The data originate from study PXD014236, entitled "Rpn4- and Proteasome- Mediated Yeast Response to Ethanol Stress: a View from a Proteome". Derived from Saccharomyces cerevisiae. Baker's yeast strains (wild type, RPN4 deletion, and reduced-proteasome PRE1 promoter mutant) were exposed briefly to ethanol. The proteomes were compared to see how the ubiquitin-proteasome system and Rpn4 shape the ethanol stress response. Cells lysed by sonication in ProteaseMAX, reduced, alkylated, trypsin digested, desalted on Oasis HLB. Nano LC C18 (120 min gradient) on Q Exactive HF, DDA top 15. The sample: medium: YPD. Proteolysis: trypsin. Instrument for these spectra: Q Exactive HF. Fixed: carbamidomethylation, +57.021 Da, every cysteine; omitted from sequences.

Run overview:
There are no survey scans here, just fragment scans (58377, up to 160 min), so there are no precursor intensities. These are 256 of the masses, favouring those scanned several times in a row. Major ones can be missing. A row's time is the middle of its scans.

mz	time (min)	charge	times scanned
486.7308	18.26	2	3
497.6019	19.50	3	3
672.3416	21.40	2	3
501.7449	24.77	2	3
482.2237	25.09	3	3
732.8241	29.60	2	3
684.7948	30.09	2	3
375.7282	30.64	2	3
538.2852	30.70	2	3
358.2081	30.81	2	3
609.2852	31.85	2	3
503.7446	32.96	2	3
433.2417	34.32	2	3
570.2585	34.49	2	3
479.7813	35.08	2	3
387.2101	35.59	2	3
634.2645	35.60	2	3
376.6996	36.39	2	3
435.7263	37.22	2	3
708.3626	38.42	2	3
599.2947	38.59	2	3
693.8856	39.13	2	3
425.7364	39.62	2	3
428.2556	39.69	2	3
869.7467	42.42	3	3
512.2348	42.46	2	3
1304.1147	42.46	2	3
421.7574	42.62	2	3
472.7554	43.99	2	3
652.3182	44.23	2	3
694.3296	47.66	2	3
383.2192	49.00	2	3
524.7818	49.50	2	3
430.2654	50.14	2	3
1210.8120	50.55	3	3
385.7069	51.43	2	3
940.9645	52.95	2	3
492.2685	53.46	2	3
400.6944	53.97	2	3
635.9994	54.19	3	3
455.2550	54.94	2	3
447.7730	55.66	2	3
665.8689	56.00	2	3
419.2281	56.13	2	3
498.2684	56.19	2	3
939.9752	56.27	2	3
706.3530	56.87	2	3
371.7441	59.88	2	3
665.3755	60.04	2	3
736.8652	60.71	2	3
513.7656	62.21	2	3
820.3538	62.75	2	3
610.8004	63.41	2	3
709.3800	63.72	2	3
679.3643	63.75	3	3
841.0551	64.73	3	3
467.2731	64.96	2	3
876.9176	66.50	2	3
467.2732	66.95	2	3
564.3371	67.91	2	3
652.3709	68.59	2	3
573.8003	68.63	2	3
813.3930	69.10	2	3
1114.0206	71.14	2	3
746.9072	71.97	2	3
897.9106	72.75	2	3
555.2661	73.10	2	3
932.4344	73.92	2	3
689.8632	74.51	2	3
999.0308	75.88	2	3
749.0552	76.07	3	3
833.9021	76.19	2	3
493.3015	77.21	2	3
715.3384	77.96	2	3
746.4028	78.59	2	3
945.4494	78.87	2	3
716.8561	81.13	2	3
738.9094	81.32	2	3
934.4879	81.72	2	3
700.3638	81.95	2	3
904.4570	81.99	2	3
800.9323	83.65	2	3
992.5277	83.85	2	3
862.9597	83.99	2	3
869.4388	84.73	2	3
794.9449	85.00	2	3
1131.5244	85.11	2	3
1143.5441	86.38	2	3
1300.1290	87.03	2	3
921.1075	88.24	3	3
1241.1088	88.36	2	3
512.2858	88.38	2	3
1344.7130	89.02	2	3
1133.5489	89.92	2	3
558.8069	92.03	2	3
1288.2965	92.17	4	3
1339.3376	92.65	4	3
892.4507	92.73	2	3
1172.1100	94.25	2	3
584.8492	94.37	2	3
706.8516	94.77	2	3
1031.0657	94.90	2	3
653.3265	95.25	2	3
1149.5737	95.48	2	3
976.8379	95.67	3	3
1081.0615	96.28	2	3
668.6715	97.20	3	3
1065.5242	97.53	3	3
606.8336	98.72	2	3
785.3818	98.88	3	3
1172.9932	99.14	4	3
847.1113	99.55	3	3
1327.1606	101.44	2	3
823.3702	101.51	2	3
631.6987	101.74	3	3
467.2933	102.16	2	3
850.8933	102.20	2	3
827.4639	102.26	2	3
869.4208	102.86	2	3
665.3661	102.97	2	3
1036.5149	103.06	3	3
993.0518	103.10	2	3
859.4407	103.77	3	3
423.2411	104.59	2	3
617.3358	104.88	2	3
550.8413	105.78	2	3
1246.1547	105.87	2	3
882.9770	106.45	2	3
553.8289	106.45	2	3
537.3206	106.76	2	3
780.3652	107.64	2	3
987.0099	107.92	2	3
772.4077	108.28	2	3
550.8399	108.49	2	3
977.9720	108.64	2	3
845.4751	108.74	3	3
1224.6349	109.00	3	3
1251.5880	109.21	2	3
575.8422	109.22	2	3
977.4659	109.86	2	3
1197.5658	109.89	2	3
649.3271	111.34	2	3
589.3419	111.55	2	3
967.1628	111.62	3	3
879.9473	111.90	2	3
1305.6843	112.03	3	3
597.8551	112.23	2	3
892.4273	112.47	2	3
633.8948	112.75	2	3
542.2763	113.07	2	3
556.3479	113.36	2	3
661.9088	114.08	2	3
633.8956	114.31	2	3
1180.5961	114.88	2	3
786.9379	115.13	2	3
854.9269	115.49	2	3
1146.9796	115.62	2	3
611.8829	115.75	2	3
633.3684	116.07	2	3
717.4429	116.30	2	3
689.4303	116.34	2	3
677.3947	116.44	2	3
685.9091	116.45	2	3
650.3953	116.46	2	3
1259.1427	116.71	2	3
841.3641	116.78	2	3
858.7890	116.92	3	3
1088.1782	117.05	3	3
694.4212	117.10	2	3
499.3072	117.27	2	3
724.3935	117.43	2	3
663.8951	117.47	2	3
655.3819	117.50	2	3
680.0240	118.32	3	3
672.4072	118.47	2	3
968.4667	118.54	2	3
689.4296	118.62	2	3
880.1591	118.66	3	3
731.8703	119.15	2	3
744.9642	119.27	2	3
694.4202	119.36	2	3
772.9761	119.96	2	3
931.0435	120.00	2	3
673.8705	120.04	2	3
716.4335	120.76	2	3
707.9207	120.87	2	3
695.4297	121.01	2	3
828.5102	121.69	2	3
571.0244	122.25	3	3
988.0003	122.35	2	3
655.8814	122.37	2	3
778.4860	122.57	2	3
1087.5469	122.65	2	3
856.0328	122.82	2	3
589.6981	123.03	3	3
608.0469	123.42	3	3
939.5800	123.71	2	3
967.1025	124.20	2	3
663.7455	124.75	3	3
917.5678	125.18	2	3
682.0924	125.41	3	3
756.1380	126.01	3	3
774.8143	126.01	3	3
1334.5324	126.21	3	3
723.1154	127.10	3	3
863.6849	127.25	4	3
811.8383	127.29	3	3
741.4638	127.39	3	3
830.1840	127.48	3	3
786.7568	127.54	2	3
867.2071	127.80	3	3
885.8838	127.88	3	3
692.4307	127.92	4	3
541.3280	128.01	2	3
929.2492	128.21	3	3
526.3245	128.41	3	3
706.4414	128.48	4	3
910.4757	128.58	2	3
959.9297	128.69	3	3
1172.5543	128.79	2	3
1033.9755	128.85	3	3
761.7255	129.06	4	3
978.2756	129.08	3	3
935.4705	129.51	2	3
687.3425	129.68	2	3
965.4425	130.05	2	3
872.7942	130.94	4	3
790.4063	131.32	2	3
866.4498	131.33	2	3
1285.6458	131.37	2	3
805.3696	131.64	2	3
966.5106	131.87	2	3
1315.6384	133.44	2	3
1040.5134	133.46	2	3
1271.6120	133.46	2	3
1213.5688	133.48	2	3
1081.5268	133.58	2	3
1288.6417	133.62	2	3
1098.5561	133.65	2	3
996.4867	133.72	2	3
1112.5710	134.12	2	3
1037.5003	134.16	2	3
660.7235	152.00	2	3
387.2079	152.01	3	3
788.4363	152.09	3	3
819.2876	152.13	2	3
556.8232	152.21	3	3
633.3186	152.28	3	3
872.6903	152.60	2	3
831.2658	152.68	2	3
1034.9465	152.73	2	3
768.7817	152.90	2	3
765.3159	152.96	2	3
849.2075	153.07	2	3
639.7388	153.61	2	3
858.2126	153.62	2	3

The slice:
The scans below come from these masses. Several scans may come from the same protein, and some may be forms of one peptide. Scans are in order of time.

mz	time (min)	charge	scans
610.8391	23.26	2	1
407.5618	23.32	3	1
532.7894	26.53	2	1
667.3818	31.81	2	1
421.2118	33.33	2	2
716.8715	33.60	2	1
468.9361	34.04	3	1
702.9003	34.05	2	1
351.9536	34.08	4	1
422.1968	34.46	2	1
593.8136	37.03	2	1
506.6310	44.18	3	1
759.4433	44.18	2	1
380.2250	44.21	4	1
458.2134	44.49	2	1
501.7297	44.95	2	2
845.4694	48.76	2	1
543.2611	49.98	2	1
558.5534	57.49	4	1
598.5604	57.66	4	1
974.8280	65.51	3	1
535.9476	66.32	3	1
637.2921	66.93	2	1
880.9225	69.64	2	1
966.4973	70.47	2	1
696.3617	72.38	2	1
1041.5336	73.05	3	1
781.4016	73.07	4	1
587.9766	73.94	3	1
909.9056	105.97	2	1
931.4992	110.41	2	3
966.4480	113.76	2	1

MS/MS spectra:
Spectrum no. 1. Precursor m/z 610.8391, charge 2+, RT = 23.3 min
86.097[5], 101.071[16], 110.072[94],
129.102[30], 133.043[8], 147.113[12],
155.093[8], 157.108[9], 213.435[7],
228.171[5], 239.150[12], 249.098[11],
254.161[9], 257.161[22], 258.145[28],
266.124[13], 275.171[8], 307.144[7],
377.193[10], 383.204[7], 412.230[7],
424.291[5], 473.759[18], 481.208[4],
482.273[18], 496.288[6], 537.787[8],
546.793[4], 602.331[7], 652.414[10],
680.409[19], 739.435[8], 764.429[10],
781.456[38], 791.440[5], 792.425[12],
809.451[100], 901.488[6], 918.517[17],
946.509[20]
Suggested sequence: RPEILAEHQK, probability 0.99
Protein: Fructose-bisphosphate aldolase (FBA1, P14540)
Fragment annotation: imm(L/I) at 86.097, imm(Q) at 101.071, imm(H) at 110.072, y1-H2O at 129.102, y1 at 147.113, b2 at 254.161, y2-H2O at 257.161, y2-NH3 at 258.145, internal HQ at 266.124, y2 at 275.171, b3 at 383.204, y3 at 412.230, b8 2+ at 473.759, b4 at 496.288, b9 2+ at 537.787, precursor-NH3 2+ at 602.331, a6 at 652.414, b6 at 680.409, a7 at 781.456, b7-H2O at 791.440, b7-NH3 at 792.425, b7 at 809.451, a8 at 918.517, b8 at 946.509

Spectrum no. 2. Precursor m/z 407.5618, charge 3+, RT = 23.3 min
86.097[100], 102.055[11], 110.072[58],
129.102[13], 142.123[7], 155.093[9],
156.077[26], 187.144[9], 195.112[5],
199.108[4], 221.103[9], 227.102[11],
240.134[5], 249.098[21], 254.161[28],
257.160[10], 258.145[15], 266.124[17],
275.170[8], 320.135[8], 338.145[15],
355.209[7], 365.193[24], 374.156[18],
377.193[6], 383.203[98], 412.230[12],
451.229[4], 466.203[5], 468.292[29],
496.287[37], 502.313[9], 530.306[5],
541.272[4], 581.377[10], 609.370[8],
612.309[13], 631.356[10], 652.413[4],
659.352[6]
The same neutral mass as scan 1, in a different charge state and at about the same time. Shared peaks include scan 1's b2, b3, b4, y2 and y3.
Suggested sequence: RPEILAEHQK, probability 0.99
Protein: Fructose-bisphosphate aldolase (FBA1, P14540)
Fragment annotation: imm(L/I) at 86.097, imm(E) at 102.055, imm(H) at 110.072, y1-H2O at 129.102, internal PE-CO at 199.108, internal PE at 227.102, b4-NH3 2+ at 240.134, b2 at 254.161, y2-H2O at 257.160, y2-NH3 at 258.145, internal HQ at 266.124, y2 at 275.170, internal AEH-H2O at 320.135, internal AEH at 338.145, a3 at 355.209, b3-H2O at 365.193, b3 at 383.203, y3 at 412.230, internal LAEH at 451.229, internal AEHQ at 466.203, a4 at 468.292, b4 at 496.287, y4 at 541.272, a5 at 581.377, b5 at 609.370, y5 at 612.309

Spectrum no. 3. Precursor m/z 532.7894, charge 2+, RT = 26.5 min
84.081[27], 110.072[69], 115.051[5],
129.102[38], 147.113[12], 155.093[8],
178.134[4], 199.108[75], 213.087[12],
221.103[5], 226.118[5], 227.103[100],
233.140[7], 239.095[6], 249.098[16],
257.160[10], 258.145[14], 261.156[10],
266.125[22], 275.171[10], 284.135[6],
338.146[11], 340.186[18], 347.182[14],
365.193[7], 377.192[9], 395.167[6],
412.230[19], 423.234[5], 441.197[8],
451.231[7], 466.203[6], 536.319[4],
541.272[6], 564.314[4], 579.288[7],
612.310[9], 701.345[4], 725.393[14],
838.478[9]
Relative to scan 2, this peptide measures about 156.10 Da lighter. Shared peaks include scan 2's y2, y3, y4 and y5. Shifted by that mass: scan 2's b3 to 227.103 (b2 here), b4 to 340.186 (b3 here).
Suggested sequence: PEILAEHQK, probability 0.99
Protein: Fructose-bisphosphate aldolase (FBA1, P14540)
Fragment annotation: imm(K-NH3) at 84.081, imm(H) at 110.072, y1-H2O at 129.102, y1 at 147.113, a2 at 199.108, b2 at 227.103, y2-H2O at 257.160, y2-NH3 at 258.145, internal HQ at 266.125, y2 at 275.171, internal AEH at 338.146, b3 at 340.186, internal EHQ at 395.167, y3 at 412.230, internal LAEH at 451.231, internal AEHQ at 466.203, y4 at 541.272, y5 at 612.310, y6 at 725.393, y7 at 838.478

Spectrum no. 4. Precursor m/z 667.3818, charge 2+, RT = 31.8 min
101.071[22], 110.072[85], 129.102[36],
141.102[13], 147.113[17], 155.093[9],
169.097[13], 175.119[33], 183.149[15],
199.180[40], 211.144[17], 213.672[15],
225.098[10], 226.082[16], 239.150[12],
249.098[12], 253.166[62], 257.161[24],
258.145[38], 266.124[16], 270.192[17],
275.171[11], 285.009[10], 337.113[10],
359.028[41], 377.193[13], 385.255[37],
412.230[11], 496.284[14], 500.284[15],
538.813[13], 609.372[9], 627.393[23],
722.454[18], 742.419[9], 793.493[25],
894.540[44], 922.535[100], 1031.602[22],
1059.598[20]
Relative to scan 1, this peptide measures about 113.09 Da heavier. The peaks in common include scan 1's y1, y2 and y3. Moved by the same mass: that scan's b3 to 496.284 (b4 here), b4 to 609.372 (b5 here), b6 to 793.493 (b7 here), b7 to 922.535 (b8 here), b8 to 1059.598 (b9 here).
Suggested sequence: LRPEILAEHQK, probability 0.99
Protein: Fructose-bisphosphate aldolase (FBA1, P14540)
Fragment annotation: imm(Q) at 101.071, imm(H) at 110.072, y1-H2O at 129.102, y1 at 147.113, b2-NH3 at 253.166, y2-H2O at 257.161, y2-NH3 at 258.145, internal HQ at 266.124, b2 at 270.192, y2 at 275.171, y3 at 412.230, b4 at 496.284, b5 at 609.372, b6 at 722.454, b7 at 793.493, a8 at 894.540, b8 at 922.535, a9 at 1031.602, b9 at 1059.598

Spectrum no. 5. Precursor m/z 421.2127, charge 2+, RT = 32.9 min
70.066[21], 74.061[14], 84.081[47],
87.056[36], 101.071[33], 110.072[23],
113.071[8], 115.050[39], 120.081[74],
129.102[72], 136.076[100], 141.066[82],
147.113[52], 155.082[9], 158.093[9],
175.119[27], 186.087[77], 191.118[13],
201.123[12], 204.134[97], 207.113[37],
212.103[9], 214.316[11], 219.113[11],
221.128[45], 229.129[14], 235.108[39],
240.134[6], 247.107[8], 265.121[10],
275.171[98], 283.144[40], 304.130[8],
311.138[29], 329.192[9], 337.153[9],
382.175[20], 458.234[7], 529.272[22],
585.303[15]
Suggested sequence: GGAAYFAGK, probability 0.99
Protein: Fructose-bisphosphate aldolase (FBA1, P14540)
Fragment annotation: imm(K-NH3) at 84.081, a2 at 87.056, b2 at 115.050, imm(F) at 120.081, y1-H2O at 129.102, imm(Y) at 136.076, y1 at 147.113, a3 at 158.093, b3 at 186.087, internal FA-CO at 191.118, y2 at 204.134, internal AY-CO at 207.113, internal FA at 219.113, internal AY at 235.108, y3 at 275.171, internal YF-CO at 283.144, internal YF at 311.138, internal AYF at 382.175, y5 at 585.303

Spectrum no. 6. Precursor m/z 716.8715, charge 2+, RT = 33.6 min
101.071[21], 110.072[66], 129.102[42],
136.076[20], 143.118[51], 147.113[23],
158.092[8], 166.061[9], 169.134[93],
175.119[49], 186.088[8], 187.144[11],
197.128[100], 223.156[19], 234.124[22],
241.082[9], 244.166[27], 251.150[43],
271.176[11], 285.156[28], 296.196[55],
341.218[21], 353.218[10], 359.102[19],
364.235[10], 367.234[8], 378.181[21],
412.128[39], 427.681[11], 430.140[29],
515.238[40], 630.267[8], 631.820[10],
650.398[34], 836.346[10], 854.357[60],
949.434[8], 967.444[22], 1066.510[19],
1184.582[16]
Suggested sequence: GIPVVLHSDHCAK, probability 0.99
Protein: Fructose-bisphosphate aldolase (FBA1, P14540)
Fragment annotation: imm(H) at 110.072, y1-H2O at 129.102, a2 at 143.118, y1 at 147.113, internal PVV at 296.196, b4 at 367.234, y3 at 378.181, y7 2+ at 427.681, y4 at 515.238, y5 at 630.267, y11 2+ at 631.820, y7-H2O at 836.346, y7 at 854.357, y8-H2O at 949.434, y8 at 967.444, y9 at 1066.510

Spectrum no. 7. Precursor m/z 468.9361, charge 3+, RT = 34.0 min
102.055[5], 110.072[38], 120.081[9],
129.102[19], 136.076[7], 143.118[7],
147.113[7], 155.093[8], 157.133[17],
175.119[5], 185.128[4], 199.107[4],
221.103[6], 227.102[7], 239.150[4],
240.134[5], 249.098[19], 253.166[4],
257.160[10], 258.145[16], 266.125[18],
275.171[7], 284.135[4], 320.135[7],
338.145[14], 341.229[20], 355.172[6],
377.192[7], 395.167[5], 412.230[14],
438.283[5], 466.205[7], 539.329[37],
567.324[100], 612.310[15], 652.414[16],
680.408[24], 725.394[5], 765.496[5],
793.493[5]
Relative to scan 4, the neutral mass is about 71.04 Da heavier. Recurring here: that scan's y1, y2 and y3. Moved by the same mass: scan 4's b2 to 341.229 (b3 here), b4 to 567.324 (b5 here), b5 to 680.408 (b6 here), b6 to 793.493 (b7 here).
Suggested sequence: ALRPEILAEHQK, probability 0.99
Protein: Fructose-bisphosphate aldolase (FBA1, P14540)
Fragment annotation: imm(E) at 102.055, imm(H) at 110.072, y1-H2O at 129.102, y1 at 147.113, a2 at 157.133, b2 at 185.128, internal PE-CO at 199.107, internal PE at 227.102, y2-H2O at 257.160, y2-NH3 at 258.145, internal HQ at 266.125, y2 at 275.171, internal AEH-H2O at 320.135, internal AEH at 338.145, b3 at 341.229, internal EHQ at 395.167, y3 at 412.230, b4 at 438.283, internal AEHQ at 466.205, a5 at 539.329, b5 at 567.324, y5 at 612.310, a6 at 652.414, b6 at 680.408, y6 at 725.394, a7 at 765.496, b7 at 793.493

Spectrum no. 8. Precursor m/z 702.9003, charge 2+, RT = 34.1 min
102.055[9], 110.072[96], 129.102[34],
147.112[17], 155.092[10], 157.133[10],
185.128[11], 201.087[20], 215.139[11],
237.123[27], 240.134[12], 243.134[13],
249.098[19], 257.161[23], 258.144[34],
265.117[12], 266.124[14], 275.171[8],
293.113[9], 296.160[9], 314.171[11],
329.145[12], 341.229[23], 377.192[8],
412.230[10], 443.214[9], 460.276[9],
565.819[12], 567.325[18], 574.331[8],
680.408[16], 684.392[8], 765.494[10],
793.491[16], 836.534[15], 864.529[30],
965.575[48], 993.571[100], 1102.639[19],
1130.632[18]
The same neutral mass as scan 7, in a different charge state and at about the same time. Recurring here: scan 7's b2, b3, b5, b6, b7, y1, y2 and y3.
Suggested sequence: ALRPEILAEHQK, probability 0.99
Protein: Fructose-bisphosphate aldolase (FBA1, P14540)
Fragment annotation: imm(E) at 102.055, imm(H) at 110.072, y1-H2O at 129.102, y1 at 147.112, a2 at 157.133, b2 at 185.128, internal AE at 201.087, internal EI-CO at 215.139, internal EI at 243.134, y2-H2O at 257.161, y2-NH3 at 258.144, internal HQ at 266.124, y2 at 275.171, internal LAE-H2O at 296.160, internal LAE at 314.171, b3 at 341.229, y3 at 412.230, b10 2+ at 565.819, b5 at 567.325, b6 at 680.408, a7 at 765.494, b7 at 793.491, a8 at 836.534, b8 at 864.529, a9 at 965.575, b9 at 993.571, a10 at 1102.639, b10 at 1130.632

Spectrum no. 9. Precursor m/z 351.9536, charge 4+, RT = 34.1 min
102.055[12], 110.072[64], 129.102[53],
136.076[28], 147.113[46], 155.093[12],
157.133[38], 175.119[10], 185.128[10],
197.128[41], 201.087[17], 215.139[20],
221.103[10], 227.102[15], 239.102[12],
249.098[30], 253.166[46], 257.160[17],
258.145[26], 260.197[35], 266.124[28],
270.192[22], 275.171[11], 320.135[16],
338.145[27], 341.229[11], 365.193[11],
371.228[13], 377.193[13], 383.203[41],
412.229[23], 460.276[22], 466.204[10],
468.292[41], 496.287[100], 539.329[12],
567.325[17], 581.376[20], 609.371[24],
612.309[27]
Same neutral mass as scan 8, in a different charge state and at about the same time. The peaks in common include that scan's b2, b3, b5, y1, y2 and y3.
Suggested sequence: ALRPEILAEHQK, probability 0.99
Protein: Fructose-bisphosphate aldolase (FBA1, P14540)
Fragment annotation: imm(E) at 102.055, imm(H) at 110.072, y1-H2O at 129.102, y1 at 147.113, a2 at 157.133, b2 at 185.128, y2-H2O at 257.160, y2-NH3 at 258.145, y2 at 275.171, internal AEH-H2O at 320.135, internal AEH at 338.145, b3 at 341.229, internal RPE-H2O at 365.193, internal RPE at 383.203, y3 at 412.229, internal AEHQ at 466.204, internal LRPE at 496.287, a5 at 539.329, b5 at 567.325, y5 at 612.309

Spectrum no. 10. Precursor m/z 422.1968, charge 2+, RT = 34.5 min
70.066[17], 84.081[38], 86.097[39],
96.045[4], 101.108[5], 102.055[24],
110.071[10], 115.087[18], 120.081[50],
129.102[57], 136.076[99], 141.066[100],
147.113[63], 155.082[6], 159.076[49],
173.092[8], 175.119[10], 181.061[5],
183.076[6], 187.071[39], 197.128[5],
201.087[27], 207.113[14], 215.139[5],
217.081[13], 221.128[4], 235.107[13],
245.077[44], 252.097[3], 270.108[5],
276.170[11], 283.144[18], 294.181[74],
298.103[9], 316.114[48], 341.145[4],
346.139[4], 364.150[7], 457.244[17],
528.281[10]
Suggested sequence: ADEAYFK, probability 0.98
Protein: Fructose-bisphosphate aldolase (FBA1, P14540)
Fragment annotation: imm(K-NH3) at 84.081, imm(K) at 101.108, imm(E) at 102.055, imm(F) at 120.081, y1-H2O at 129.102, imm(Y) at 136.076, y1 at 147.113, a2 at 159.076, internal EA-CO at 173.092, internal EA-H2O at 183.076, b2 at 187.071, internal EA at 201.087, internal AY-CO at 207.113, internal DE-CO at 217.081, internal AY at 235.107, internal DE at 245.077, y2-H2O at 276.170, y2 at 294.181, b3-H2O at 298.103, b3 at 316.114, internal EAY-H2O at 346.139, internal EAY at 364.150, y3 at 457.244, y4 at 528.281

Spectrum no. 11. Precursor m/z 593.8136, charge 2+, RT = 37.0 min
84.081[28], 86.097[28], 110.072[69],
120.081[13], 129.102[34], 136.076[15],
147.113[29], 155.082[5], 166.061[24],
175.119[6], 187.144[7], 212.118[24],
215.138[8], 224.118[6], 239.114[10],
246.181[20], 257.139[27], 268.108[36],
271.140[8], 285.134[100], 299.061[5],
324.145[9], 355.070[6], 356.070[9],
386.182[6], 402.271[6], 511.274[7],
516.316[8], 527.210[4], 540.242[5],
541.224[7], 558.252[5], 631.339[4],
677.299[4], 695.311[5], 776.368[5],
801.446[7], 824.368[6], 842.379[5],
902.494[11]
Suggested sequence: FHTGIDNGVVK, probability 0.99
Protein: Fructose-bisphosphate aldolase (FBA1, P14540)
Fragment annotation: imm(K-NH3) at 84.081, imm(L/I) at 86.097, imm(H) at 110.072, imm(F) at 120.081, y1-H2O at 129.102, y1 at 147.113, internal HT at 239.114, y2 at 246.181, a2 at 257.139, internal NGV at 271.140, b2 at 285.134, b3 at 386.182, y4 at 402.271, y10-H2O 2+ at 511.274, y5 at 516.316, y6 at 631.339, y8 at 801.446, b8-H2O at 824.368, b8 at 842.379, y9 at 902.494

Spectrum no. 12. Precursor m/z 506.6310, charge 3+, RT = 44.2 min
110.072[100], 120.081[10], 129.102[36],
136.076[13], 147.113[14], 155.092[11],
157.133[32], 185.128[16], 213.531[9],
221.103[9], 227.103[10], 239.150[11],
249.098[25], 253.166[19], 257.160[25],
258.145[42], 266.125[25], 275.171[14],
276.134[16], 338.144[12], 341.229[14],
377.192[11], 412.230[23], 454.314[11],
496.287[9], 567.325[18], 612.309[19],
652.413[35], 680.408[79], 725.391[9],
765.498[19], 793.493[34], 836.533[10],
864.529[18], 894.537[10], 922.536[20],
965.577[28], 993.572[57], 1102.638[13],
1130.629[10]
Against scan 7, this peptide measures about 113.08 Da heavier. Shared peaks include scan 7's y1, y2, y3, y5 and y6. Moved by the same mass: that scan's b3 to 454.314 (b4 here), b5 to 680.408 (b6 here), b6 to 793.493 (b7 here).
Suggested sequence: IALRPEILAEHQK, probability 0.99
Protein: Fructose-bisphosphate aldolase (FBA1, P14540)
Fragment annotation: imm(H) at 110.072, y1-H2O at 129.102, y1 at 147.113, a2 at 157.133, b2 at 185.128, internal PE at 227.103, y2-H2O at 257.160, y2-NH3 at 258.145, internal HQ at 266.125, y2 at 275.171, internal AEH at 338.144, internal ALR at 341.229, y3 at 412.230, b4 at 454.314, internal LRPE at 496.287, y5 at 612.309, a6 at 652.413, b6 at 680.408, y6 at 725.391, a7 at 765.498, b7 at 793.493

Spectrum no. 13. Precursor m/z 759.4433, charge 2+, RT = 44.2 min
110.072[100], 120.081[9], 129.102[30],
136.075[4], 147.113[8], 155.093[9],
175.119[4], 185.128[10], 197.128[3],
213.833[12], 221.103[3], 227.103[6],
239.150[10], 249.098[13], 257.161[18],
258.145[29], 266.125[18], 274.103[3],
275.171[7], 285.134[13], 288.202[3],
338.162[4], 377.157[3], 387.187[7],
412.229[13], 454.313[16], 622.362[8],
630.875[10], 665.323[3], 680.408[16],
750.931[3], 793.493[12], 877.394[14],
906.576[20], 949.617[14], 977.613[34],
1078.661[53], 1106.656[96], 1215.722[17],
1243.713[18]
The same neutral mass as scan 12, in a different charge state and at about the same time. The peaks in common include scan 12's b2, b4, b6, b7, y1, y2 and y3.
Suggested sequence: IALRPEILAEHQK, probability 0.99
Protein: Fructose-bisphosphate aldolase (FBA1, P14540)
Fragment annotation: imm(H) at 110.072, y1-H2O at 129.102, y1 at 147.113, b2 at 185.128, internal PE at 227.103, y2-H2O at 257.161, y2-NH3 at 258.145, internal HQ at 266.125, y2 at 275.171, y3 at 412.229, b4 at 454.313, b11 2+ at 622.362, b6 at 680.408, precursor-NH3 2+ at 750.931, b7 at 793.493, b8 at 906.576, a9 at 949.617, b9 at 977.613, a10 at 1078.661, b10 at 1106.656, a11 at 1215.722, b11 at 1243.713

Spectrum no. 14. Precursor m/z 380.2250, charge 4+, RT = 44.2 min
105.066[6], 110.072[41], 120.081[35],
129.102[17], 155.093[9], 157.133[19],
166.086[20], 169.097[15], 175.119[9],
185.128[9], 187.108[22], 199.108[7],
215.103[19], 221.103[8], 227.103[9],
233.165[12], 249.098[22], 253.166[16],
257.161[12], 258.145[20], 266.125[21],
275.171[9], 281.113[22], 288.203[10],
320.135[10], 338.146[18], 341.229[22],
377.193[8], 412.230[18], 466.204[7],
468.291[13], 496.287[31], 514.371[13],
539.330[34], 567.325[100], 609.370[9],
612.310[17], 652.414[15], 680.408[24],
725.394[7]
Same neutral mass as scan 12, at another charge and at about the same time. Shared peaks include that scan's b2, b6, y2, y3, y5 and y6.
Suggested sequence: IALRPEILAEHQK, probability 0.99
Protein: Fructose-bisphosphate aldolase (FBA1, P14540)
Fragment annotation: imm(H) at 110.072, y1-H2O at 129.102, a2 at 157.133, b2 at 185.128, y2-H2O at 257.161, y2-NH3 at 258.145, y2 at 275.171, internal AEH-H2O at 320.135, internal AEH at 338.146, internal ALR at 341.229, y3 at 412.230, internal AEHQ at 466.204, internal LRPE at 496.287, y5 at 612.310, a6 at 652.414, b6 at 680.408, y6 at 725.394

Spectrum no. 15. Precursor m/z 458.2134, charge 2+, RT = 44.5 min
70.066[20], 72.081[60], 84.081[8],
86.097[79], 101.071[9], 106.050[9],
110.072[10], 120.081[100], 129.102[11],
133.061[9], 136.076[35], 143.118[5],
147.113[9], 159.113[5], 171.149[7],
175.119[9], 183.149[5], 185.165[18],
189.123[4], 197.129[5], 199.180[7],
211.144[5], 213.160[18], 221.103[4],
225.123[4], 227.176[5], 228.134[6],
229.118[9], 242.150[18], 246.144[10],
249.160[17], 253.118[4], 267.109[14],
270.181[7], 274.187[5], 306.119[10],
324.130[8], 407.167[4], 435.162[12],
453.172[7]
Suggested sequence: EHGEPLFS, probability 0.55
Protein: Fructose-bisphosphate aldolase (FBA1, P14540), if the peptide is right
Fragment annotation: imm(P) at 70.066, imm(L/I) at 86.097, y1 at 106.050, imm(H) at 110.072, imm(F) at 120.081, internal PL-CO at 183.149, internal PL at 211.144, y2 at 253.118, b2 at 267.109, b3-H2O at 306.119, b3 at 324.130, b4-H2O at 435.162, b4 at 453.172

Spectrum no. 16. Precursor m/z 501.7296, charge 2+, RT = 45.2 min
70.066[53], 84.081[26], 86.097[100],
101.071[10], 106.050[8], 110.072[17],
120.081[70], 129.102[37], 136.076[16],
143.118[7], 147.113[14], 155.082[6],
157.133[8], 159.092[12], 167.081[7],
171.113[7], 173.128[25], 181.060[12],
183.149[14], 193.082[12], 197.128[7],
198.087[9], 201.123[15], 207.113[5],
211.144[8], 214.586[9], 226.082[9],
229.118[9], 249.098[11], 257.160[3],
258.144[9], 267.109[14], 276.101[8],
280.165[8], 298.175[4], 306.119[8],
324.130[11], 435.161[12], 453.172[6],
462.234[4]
Suggested sequence: EHGEPLFSS, probability 0.98
Protein: Fructose-bisphosphate aldolase (FBA1, P14540)
Fragment annotation: imm(P) at 70.066, imm(L/I) at 86.097, y1 at 106.050, imm(H) at 110.072, imm(F) at 120.081, internal PL-CO at 183.149, y2 at 193.082, internal PL at 211.144, b2-H2O at 249.098, b2 at 267.109, b3-H2O at 306.119, b3 at 324.130, b4-H2O at 435.161, b4 at 453.172

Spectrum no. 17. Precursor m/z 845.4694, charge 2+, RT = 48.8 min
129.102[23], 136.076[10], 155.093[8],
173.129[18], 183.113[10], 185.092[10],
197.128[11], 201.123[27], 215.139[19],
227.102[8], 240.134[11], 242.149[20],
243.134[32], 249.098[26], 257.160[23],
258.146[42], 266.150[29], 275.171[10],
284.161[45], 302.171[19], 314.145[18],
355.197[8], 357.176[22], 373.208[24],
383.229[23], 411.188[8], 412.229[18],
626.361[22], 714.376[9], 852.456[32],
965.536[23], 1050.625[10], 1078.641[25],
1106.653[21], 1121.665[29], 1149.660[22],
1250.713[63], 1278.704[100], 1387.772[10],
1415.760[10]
Against scan 13, the neutral mass is about 172.05 Da heavier. Recurring here: that scan's y2 and y3. Moved by the same mass: that scan's b2 to 357.176 (b4 here), b4 to 626.361 (b6 here), b6 to 852.456 (b8 here), b7 to 965.536 (b9 here), b9 to 1149.660 (b11 here).
Suggested sequence: GDIALRPEILAEHQK, probability 0.99
Protein: Fructose-bisphosphate aldolase (FBA1, P14540)
Fragment annotation: y1-H2O at 129.102, y2-H2O at 257.160, a3 at 258.146, y2 at 275.171, b4 at 357.176, y3 at 412.229, b6 at 626.361, b8 at 852.456, b9 at 965.536, a11 at 1121.665, b11 at 1149.660, a12 at 1250.713, b12 at 1278.704, y12-NH3 at 1387.772, b13 at 1415.760

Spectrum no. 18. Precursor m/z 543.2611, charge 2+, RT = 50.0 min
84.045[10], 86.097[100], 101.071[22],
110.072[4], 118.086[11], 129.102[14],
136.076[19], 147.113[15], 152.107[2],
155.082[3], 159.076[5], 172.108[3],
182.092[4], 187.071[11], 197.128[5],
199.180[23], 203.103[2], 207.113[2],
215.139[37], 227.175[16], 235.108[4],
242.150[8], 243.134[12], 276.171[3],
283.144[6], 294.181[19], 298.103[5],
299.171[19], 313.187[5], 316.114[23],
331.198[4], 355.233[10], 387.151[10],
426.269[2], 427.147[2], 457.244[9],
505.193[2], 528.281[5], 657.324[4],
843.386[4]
Against scan 10, this peptide measures about 242.13 Da heavier. Shared peaks include scan 10's y1, y2, y3 and y4.
Suggested sequence: LEADEAYFK, probability 0.99
Protein: Fructose-bisphosphate aldolase (FBA1, P14540)
Fragment annotation: imm(E-H2O) at 84.045, imm(L/I) at 86.097, y1-H2O at 129.102, imm(Y) at 136.076, y1 at 147.113, internal AD-CO at 159.076, internal AD at 187.071, internal AY-CO at 207.113, a2 at 215.139, internal AY at 235.108, b2 at 243.134, y2-H2O at 276.171, y2 at 294.181, internal EAD-H2O at 298.103, internal EAD at 316.114, internal ADEA at 387.151, y3 at 457.244, y4 at 528.281, y5 at 657.324, y7 at 843.386

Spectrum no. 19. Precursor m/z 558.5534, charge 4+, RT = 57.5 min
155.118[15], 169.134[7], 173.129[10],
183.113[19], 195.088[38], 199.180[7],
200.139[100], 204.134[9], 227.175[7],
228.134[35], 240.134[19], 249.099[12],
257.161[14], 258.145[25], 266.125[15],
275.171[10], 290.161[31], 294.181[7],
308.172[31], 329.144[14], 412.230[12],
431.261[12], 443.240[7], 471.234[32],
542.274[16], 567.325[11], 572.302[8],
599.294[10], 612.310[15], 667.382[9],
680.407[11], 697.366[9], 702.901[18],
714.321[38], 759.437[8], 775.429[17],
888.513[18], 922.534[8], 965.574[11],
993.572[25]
Against scan 12, the neutral mass is about 713.31 Da heavier. Recurring here: that scan's y2, y3 and y5.
Suggested sequence: HGLYAGDIALRPEILAEHQK, probability 0.99
Protein: Fructose-bisphosphate aldolase (FBA1, P14540)
Fragment annotation: b2 at 195.088, internal IL-CO at 199.180, internal IL at 227.175, y2-H2O at 257.161, y2-NH3 at 258.145, internal HQ at 266.125, y2 at 275.171, b3-H2O at 290.161, b3 at 308.172, y3 at 412.230, a4 at 443.240, b4 at 471.234, b5 at 542.274, b6 at 599.294, y5 at 612.310, y11 2+ at 667.382, b13 2+ at 697.366, y12 2+ at 702.901, b7 at 714.321, y13 2+ at 759.437

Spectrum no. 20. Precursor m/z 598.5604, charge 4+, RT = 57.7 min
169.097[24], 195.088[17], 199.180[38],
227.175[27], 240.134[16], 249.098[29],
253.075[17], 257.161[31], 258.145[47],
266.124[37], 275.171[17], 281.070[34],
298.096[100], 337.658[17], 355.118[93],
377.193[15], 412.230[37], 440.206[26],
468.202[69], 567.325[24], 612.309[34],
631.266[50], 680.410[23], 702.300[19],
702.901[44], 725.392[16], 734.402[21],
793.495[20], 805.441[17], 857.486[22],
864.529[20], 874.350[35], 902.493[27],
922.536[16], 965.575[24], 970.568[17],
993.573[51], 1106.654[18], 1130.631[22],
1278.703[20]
Compared with scan 19, the neutral mass is about 160.03 Da heavier. The peaks in common include scan 19's y2, y3, y5 and y12 2+. Moved by the same mass: that scan's b2 to 355.118 (b3 here), b3 to 468.202 (b4 here), b4 to 631.266 (b5 here), b5 to 702.300 (b6 here), b7 to 874.350 (b8 here).
Suggested sequence: CHGLYAGDIALRPEILAEHQK, probability 0.99
Protein: Fructose-bisphosphate aldolase (FBA1, P14540)
Fragment annotation: internal HG at 195.088, internal IL-CO at 199.180, internal IL at 227.175, y2-H2O at 257.161, y2-NH3 at 258.145, internal HQ at 266.124, y2 at 275.171, b2 at 298.096, b3 at 355.118, y3 at 412.230, a4 at 440.206, b4 at 468.202, y5 at 612.309, b5 at 631.266, b6 at 702.300, y12 2+ at 702.901, y6 at 725.392, b8 at 874.350

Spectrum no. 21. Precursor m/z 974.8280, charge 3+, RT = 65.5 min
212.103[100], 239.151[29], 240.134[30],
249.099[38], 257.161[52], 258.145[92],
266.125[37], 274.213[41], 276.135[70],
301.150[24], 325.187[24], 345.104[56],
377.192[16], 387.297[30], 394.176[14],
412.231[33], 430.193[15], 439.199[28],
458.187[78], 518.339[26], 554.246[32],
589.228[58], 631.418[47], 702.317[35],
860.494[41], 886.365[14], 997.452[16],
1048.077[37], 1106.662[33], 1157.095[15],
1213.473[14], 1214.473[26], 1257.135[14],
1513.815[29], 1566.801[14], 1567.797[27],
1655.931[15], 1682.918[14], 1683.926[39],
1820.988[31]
Suggested sequence: AAAFGNCHGLYAGDIALRPEILAEHQK, probability 0.60
Protein: Fructose-bisphosphate aldolase (FBA1, P14540), if the peptide is right
Fragment annotation: y2-H2O at 257.161, y2-NH3 at 258.145, y3 at 412.231, b9 at 886.365

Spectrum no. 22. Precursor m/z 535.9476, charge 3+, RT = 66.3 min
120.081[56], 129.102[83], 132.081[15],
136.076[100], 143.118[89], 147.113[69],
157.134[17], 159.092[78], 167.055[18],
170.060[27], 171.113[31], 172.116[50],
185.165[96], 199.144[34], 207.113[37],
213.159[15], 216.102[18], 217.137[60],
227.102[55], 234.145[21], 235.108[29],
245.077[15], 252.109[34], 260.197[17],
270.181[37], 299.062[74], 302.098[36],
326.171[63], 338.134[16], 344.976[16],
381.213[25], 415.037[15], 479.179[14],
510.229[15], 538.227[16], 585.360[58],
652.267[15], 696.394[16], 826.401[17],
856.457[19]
Suggested sequence: IVGEDVHNLFTYAK, probability 0.55
Protein: Fructose-bisphosphate aldolase (FBA1, P14540), if the peptide is right
Fragment annotation: imm(F) at 120.081, y1-H2O at 129.102, imm(Y) at 136.076, y1 at 147.113, a2 at 185.165, b2 at 213.159, b3 at 270.181, internal GED at 302.098, y3 at 381.213, y7 at 856.457

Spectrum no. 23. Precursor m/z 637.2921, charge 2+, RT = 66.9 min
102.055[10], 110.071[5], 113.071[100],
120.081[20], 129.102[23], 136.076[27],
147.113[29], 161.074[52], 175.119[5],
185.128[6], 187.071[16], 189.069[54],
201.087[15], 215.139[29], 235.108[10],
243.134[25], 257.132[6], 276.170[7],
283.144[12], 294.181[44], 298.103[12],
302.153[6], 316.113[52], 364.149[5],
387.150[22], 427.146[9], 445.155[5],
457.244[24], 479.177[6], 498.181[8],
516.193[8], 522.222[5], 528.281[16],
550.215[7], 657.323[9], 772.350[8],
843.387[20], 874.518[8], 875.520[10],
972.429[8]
Compared with scan 18, the neutral mass is about 188.06 Da heavier. The peaks in common include scan 18's y1, y2, y3, y4, y5 and y7.
Suggested sequence: GMLEADEAYFK, probability 0.99
Protein: Fructose-bisphosphate aldolase (FBA1, P14540)
Fragment annotation: imm(E) at 102.055, imm(F) at 120.081, y1-H2O at 129.102, imm(Y) at 136.076, y1 at 147.113, a2 at 161.074, internal AD at 187.071, b2 at 189.069, internal EA at 201.087, internal LE-CO at 215.139, internal AY at 235.108, internal LE at 243.134, y2-H2O at 276.170, y2 at 294.181, internal EAD-H2O at 298.103, b3 at 302.153, internal EAD at 316.113, internal EAY at 364.149, internal ADEA at 387.150, internal EADE at 445.155, y3 at 457.244, internal DEAY at 479.177, y4 at 528.281, y5 at 657.323, y6 at 772.350, y7 at 843.387, y8 at 972.429

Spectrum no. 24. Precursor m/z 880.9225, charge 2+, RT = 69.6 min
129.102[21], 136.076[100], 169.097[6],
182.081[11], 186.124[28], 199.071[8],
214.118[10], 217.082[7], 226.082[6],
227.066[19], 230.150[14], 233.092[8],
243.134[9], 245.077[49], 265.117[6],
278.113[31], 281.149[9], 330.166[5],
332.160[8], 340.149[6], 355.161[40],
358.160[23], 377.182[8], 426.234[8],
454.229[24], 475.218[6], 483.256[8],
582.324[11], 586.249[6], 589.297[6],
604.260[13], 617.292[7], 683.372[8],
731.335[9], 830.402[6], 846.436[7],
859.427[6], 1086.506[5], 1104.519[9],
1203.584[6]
Suggested sequence: EDLYTKPEQVYNVY, probability 0.90
Protein: Fructose-bisphosphate aldolase (FBA1, P14540)
Fragment annotation: imm(Y) at 136.076, y1 at 182.081, internal NV-CO at 186.124, internal NV at 214.118, a2 at 217.082, b2-H2O at 227.066, internal TK at 230.150, b2 at 245.077, internal YT at 265.117, internal YN at 278.113, y2 at 281.149, a3 at 330.166, b3-H2O at 340.149, internal PEQ at 355.161, b3 at 358.160, y3-H2O at 377.182, internal PEQV at 454.229, internal KPEQ at 483.256, b5-H2O at 604.260, internal PEQVY at 617.292, internal PEQVYN at 731.335, b9-H2O at 1086.506, b9 at 1104.519, b10 at 1203.584

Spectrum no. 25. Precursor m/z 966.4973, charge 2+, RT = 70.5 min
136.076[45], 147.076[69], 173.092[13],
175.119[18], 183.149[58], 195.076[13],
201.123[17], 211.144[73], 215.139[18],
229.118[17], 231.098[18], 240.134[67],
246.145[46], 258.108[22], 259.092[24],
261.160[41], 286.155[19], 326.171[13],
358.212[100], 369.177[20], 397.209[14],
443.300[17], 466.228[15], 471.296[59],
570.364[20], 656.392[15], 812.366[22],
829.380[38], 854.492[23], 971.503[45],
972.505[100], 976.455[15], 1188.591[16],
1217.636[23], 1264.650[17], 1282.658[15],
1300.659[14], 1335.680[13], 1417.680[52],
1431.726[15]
Suggested sequence: EEKPLFLVFHGGSGSTVQ, probability 0.90
Protein: Fructose-bisphosphate aldolase (FBA1, P14540)
Fragment annotation: y1 at 147.076, y2-NH3 at 229.118, a2 at 231.098, y2 at 246.145, b2 at 259.092, internal PLF at 358.212, b3-H2O at 369.177, b4-H2O at 466.228, internal PLFL at 471.296, internal PLFLV at 570.364, y9-NH3 at 812.366, y9 at 829.380, y10 at 976.455, y12 at 1188.591, y13 at 1335.680, y14-NH3 at 1431.726

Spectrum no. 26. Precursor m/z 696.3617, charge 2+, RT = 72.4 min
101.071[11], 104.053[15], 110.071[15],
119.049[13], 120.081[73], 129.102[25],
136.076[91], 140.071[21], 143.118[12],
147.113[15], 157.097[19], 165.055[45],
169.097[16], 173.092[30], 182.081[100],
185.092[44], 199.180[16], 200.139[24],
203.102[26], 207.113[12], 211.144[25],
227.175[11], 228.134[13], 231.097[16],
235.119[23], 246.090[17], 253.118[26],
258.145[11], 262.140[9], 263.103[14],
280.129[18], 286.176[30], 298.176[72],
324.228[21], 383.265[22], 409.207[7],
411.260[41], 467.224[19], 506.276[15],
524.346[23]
Suggested sequence: SPIILQTSNGGAAY, probability 0.90
Protein: Fructose-bisphosphate aldolase (FBA1, P14540)
Fragment annotation: imm(Q) at 101.071, imm(Y) at 136.076, a2 at 157.097, y1 at 182.081, b2 at 185.092, y2 at 253.118, b3 at 298.176, internal PII at 324.228, a4 at 383.265, b4 at 411.260, b5 at 524.346

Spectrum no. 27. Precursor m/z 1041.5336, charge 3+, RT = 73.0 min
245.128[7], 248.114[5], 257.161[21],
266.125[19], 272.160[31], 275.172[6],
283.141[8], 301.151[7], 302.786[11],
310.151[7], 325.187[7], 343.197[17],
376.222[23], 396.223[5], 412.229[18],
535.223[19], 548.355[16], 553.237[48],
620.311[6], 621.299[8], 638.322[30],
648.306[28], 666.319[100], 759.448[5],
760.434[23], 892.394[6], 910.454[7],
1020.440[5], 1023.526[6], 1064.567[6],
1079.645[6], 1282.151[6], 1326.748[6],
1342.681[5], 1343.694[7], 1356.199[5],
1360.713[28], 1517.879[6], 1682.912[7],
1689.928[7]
Against scan 19, this peptide measures about 891.39 Da heavier. Recurring here: that scan's y2, y3 and y13 2+.
Suggested sequence: SIAAAFGNCHGLYAGDIALRPEILAEHQK, probability 0.90
Protein: Fructose-bisphosphate aldolase (FBA1, P14540)
Fragment annotation: y2-H2O at 257.161, b3 at 272.160, y2 at 275.172, b4-H2O at 325.187, b4 at 343.197, b5-H2O at 396.223, y3 at 412.229, b11-NH3 2+ at 535.223, y13 2+ at 759.448, b9 at 892.394, y9 at 1064.567, b26 2+ at 1356.199, y13 at 1517.879, y15 at 1689.928

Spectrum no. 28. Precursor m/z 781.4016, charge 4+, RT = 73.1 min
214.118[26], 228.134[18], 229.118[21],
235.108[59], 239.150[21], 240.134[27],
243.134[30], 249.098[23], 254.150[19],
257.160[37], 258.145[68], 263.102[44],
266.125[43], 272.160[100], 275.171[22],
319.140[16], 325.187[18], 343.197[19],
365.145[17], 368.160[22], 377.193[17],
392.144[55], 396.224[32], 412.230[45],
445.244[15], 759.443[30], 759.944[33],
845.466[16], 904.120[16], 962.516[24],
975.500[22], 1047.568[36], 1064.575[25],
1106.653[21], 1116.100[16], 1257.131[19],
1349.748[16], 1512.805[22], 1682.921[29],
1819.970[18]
Same neutral mass as scan 27, in a different charge state and at about the same time. Shared peaks include that scan's b3, b4, y2, y3, y9 and y13 2+.
Suggested sequence: SIAAAFGNCHGLYAGDIALRPEILAEHQK, probability 0.90
Protein: Fructose-bisphosphate aldolase (FBA1, P14540)
Fragment annotation: internal AAA at 214.118, internal DI at 229.118, internal YA at 235.108, internal EI at 243.134, b3-H2O at 254.150, y2-H2O at 257.160, y2-NH3 at 258.145, internal HQ at 266.125, b3 at 272.160, y2 at 275.171, internal FGN at 319.140, b4-H2O at 325.187, b4 at 343.197, b5-H2O at 396.224, y3 at 412.230, y13 2+ at 759.443, y13 2+ iso1 at 759.944, y15 2+ at 845.466, y17 2+ at 962.516, y19 2+ at 1047.568, y9 at 1064.575, y20 2+ at 1116.100

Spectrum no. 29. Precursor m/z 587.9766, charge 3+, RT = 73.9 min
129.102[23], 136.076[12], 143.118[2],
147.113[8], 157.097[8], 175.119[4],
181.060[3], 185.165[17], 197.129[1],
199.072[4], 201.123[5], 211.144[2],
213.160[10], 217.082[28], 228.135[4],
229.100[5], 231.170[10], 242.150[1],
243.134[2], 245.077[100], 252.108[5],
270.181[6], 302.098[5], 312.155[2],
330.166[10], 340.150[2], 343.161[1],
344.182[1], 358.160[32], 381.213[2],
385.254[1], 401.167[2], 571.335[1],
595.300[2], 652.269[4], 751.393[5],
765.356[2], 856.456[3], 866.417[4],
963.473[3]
Suggested sequence: GVIVGEDVHNLFTYAK, probability 0.80
Protein: Fructose-bisphosphate aldolase (FBA1, P14540), if the peptide is right
Fragment annotation: a2 at 129.102, imm(Y) at 136.076, y1 at 147.113, b2 at 157.097, y2-NH3 at 201.123, b3 at 270.181, internal GED at 302.098, y3 at 381.213, internal VGED at 401.167, y10-H2O 2+ at 595.300, b8-H2O at 751.393, y7 at 856.456

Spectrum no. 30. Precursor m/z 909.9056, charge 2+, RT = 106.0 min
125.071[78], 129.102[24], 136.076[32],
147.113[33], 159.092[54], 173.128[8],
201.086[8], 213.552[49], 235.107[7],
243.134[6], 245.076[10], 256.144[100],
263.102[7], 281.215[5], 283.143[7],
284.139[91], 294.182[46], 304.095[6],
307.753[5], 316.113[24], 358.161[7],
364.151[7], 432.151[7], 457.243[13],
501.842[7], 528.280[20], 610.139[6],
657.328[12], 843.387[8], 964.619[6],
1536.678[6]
Against scan 23, the neutral mass is about 545.23 Da heavier. Shared peaks include scan 23's y1, y2, y3, y4, y5 and y7.
Suggested sequence: PWFDGMLEADEAYFK, probability 0.99
Protein: Fructose-bisphosphate aldolase (FBA1, P14540)
Fragment annotation: y1-H2O at 129.102, imm(Y) at 136.076, y1 at 147.113, imm(W) at 159.092, internal EA at 201.086, internal AY at 235.107, internal LE at 243.134, internal DE at 245.076, a2 at 256.144, internal FD at 263.102, b2 at 284.139, y2 at 294.182, internal DGM at 304.095, internal EAD at 316.113, internal EAY at 364.151, y3 at 457.243, y4 at 528.280, y5 at 657.328, y7 at 843.387

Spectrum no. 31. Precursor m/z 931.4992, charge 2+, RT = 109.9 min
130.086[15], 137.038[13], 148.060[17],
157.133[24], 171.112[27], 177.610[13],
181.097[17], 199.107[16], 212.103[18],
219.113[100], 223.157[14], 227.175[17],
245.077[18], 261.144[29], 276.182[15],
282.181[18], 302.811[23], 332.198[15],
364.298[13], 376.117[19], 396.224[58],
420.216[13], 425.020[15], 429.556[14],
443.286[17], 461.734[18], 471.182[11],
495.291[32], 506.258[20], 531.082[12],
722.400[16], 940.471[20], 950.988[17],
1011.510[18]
Suggested sequence: FAIPAINVTSSSTAVAALE, probability 0.60
Protein: Fructose-bisphosphate aldolase (FBA1, P14540), if the peptide is right
Fragment annotation: y1 at 148.060, b2 at 219.113, y2 at 261.144, internal AIP at 282.181, b3 at 332.198, internal PAIN at 396.224, internal PAINV at 495.291

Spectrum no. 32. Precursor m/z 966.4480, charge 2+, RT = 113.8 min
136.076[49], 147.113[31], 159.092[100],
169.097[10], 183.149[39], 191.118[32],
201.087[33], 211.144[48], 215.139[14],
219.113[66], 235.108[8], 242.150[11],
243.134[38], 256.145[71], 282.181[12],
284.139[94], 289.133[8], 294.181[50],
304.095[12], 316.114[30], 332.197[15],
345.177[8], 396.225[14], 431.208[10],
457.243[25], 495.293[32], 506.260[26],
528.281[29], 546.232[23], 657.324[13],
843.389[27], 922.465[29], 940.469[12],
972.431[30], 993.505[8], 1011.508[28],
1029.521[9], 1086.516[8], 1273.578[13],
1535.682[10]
Relative to scan 30, this peptide measures about 113.08 Da heavier. Shared peaks include that scan's y1, y2, y3, y4, y5 and y7.
Suggested sequence: LPWFDGMLEADEAYFK, probability 0.99
Protein: Fructose-bisphosphate aldolase (FBA1, P14540)
Fragment annotation: imm(Y) at 136.076, y1 at 147.113, imm(W) at 159.092, a2 at 183.149, internal EA at 201.087, b2 at 211.144, internal LE-CO at 215.139, internal AY at 235.108, internal LE at 243.134, internal PW-CO at 256.145, internal PW at 284.139, y2 at 294.181, internal DGM at 304.095, internal EAD at 316.114, internal PWF at 431.208, y3 at 457.243, y4 at 528.281, internal PWFD at 546.232, y5 at 657.324, y7 at 843.389, y8 at 972.431, y11 at 1273.578, y13 at 1535.682

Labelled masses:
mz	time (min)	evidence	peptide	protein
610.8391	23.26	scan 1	RPEILAEHQK	FBA1
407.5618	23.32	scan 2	RPEILAEHQK	FBA1
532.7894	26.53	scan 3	PEILAEHQK	FBA1
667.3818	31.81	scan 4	LRPEILAEHQK	FBA1
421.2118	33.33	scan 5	GGAAYFAGK	FBA1
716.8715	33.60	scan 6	GIPVVLHSDHCAK	FBA1
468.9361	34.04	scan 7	ALRPEILAEHQK	FBA1
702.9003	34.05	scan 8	ALRPEILAEHQK	FBA1
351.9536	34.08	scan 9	ALRPEILAEHQK	FBA1
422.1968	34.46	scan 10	ADEAYFK	FBA1
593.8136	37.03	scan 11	FHTGIDNGVVK	FBA1
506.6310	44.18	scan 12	IALRPEILAEHQK	FBA1
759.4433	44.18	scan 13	IALRPEILAEHQK	FBA1
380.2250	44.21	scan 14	IALRPEILAEHQK	FBA1
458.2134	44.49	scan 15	EHGEPLFS (uncertain)	FBA1, if the peptide is right
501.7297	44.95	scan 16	EHGEPLFSS	FBA1
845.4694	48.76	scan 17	GDIALRPEILAEHQK	FBA1
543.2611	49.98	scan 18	LEADEAYFK	FBA1
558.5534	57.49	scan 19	HGLYAGDIALRPEILAEHQK	FBA1
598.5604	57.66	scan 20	CHGLYAGDIALRPEILAEHQK	FBA1
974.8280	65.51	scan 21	AAAFGNCHGLYAGDIALRPEILAEHQK (uncertain)	FBA1, if the peptide is right
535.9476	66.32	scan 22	IVGEDVHNLFTYAK (uncertain)	FBA1, if the peptide is right
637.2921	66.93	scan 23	GMLEADEAYFK	FBA1
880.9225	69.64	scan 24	EDLYTKPEQVYNVY	FBA1
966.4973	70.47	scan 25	EEKPLFLVFHGGSGSTVQ	FBA1
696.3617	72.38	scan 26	SPIILQTSNGGAAY	FBA1
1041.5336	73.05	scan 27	SIAAAFGNCHGLYAGDIALRPEILAEHQK	FBA1
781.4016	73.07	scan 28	SIAAAFGNCHGLYAGDIALRPEILAEHQK	FBA1
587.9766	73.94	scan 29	GVIVGEDVHNLFTYAK (uncertain)	FBA1, if the peptide is right
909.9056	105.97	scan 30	PWFDGMLEADEAYFK	FBA1
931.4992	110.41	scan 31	FAIPAINVTSSSTAVAALE (uncertain)	FBA1, if the peptide is right
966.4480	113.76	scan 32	LPWFDGMLEADEAYFK	FBA1

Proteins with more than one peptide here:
- Scans 1, 2, 3, 4, 5, 6, 7, 8, 9, 10, 11, 12, 13, 14, 16, 17, 18, 19, 20, 23, 24, 25, 26, 27, 28, 30 and 32: 21 peptides of Fructose-bisphosphate aldolase (FBA1, P14540). These scans cover residues 56-73, 102-114, 117-141, 194-207, 218-246, 256-273 and 275-285 of its 359 residues. Scans 15, 21, 22, 29 and 31 may belong here too.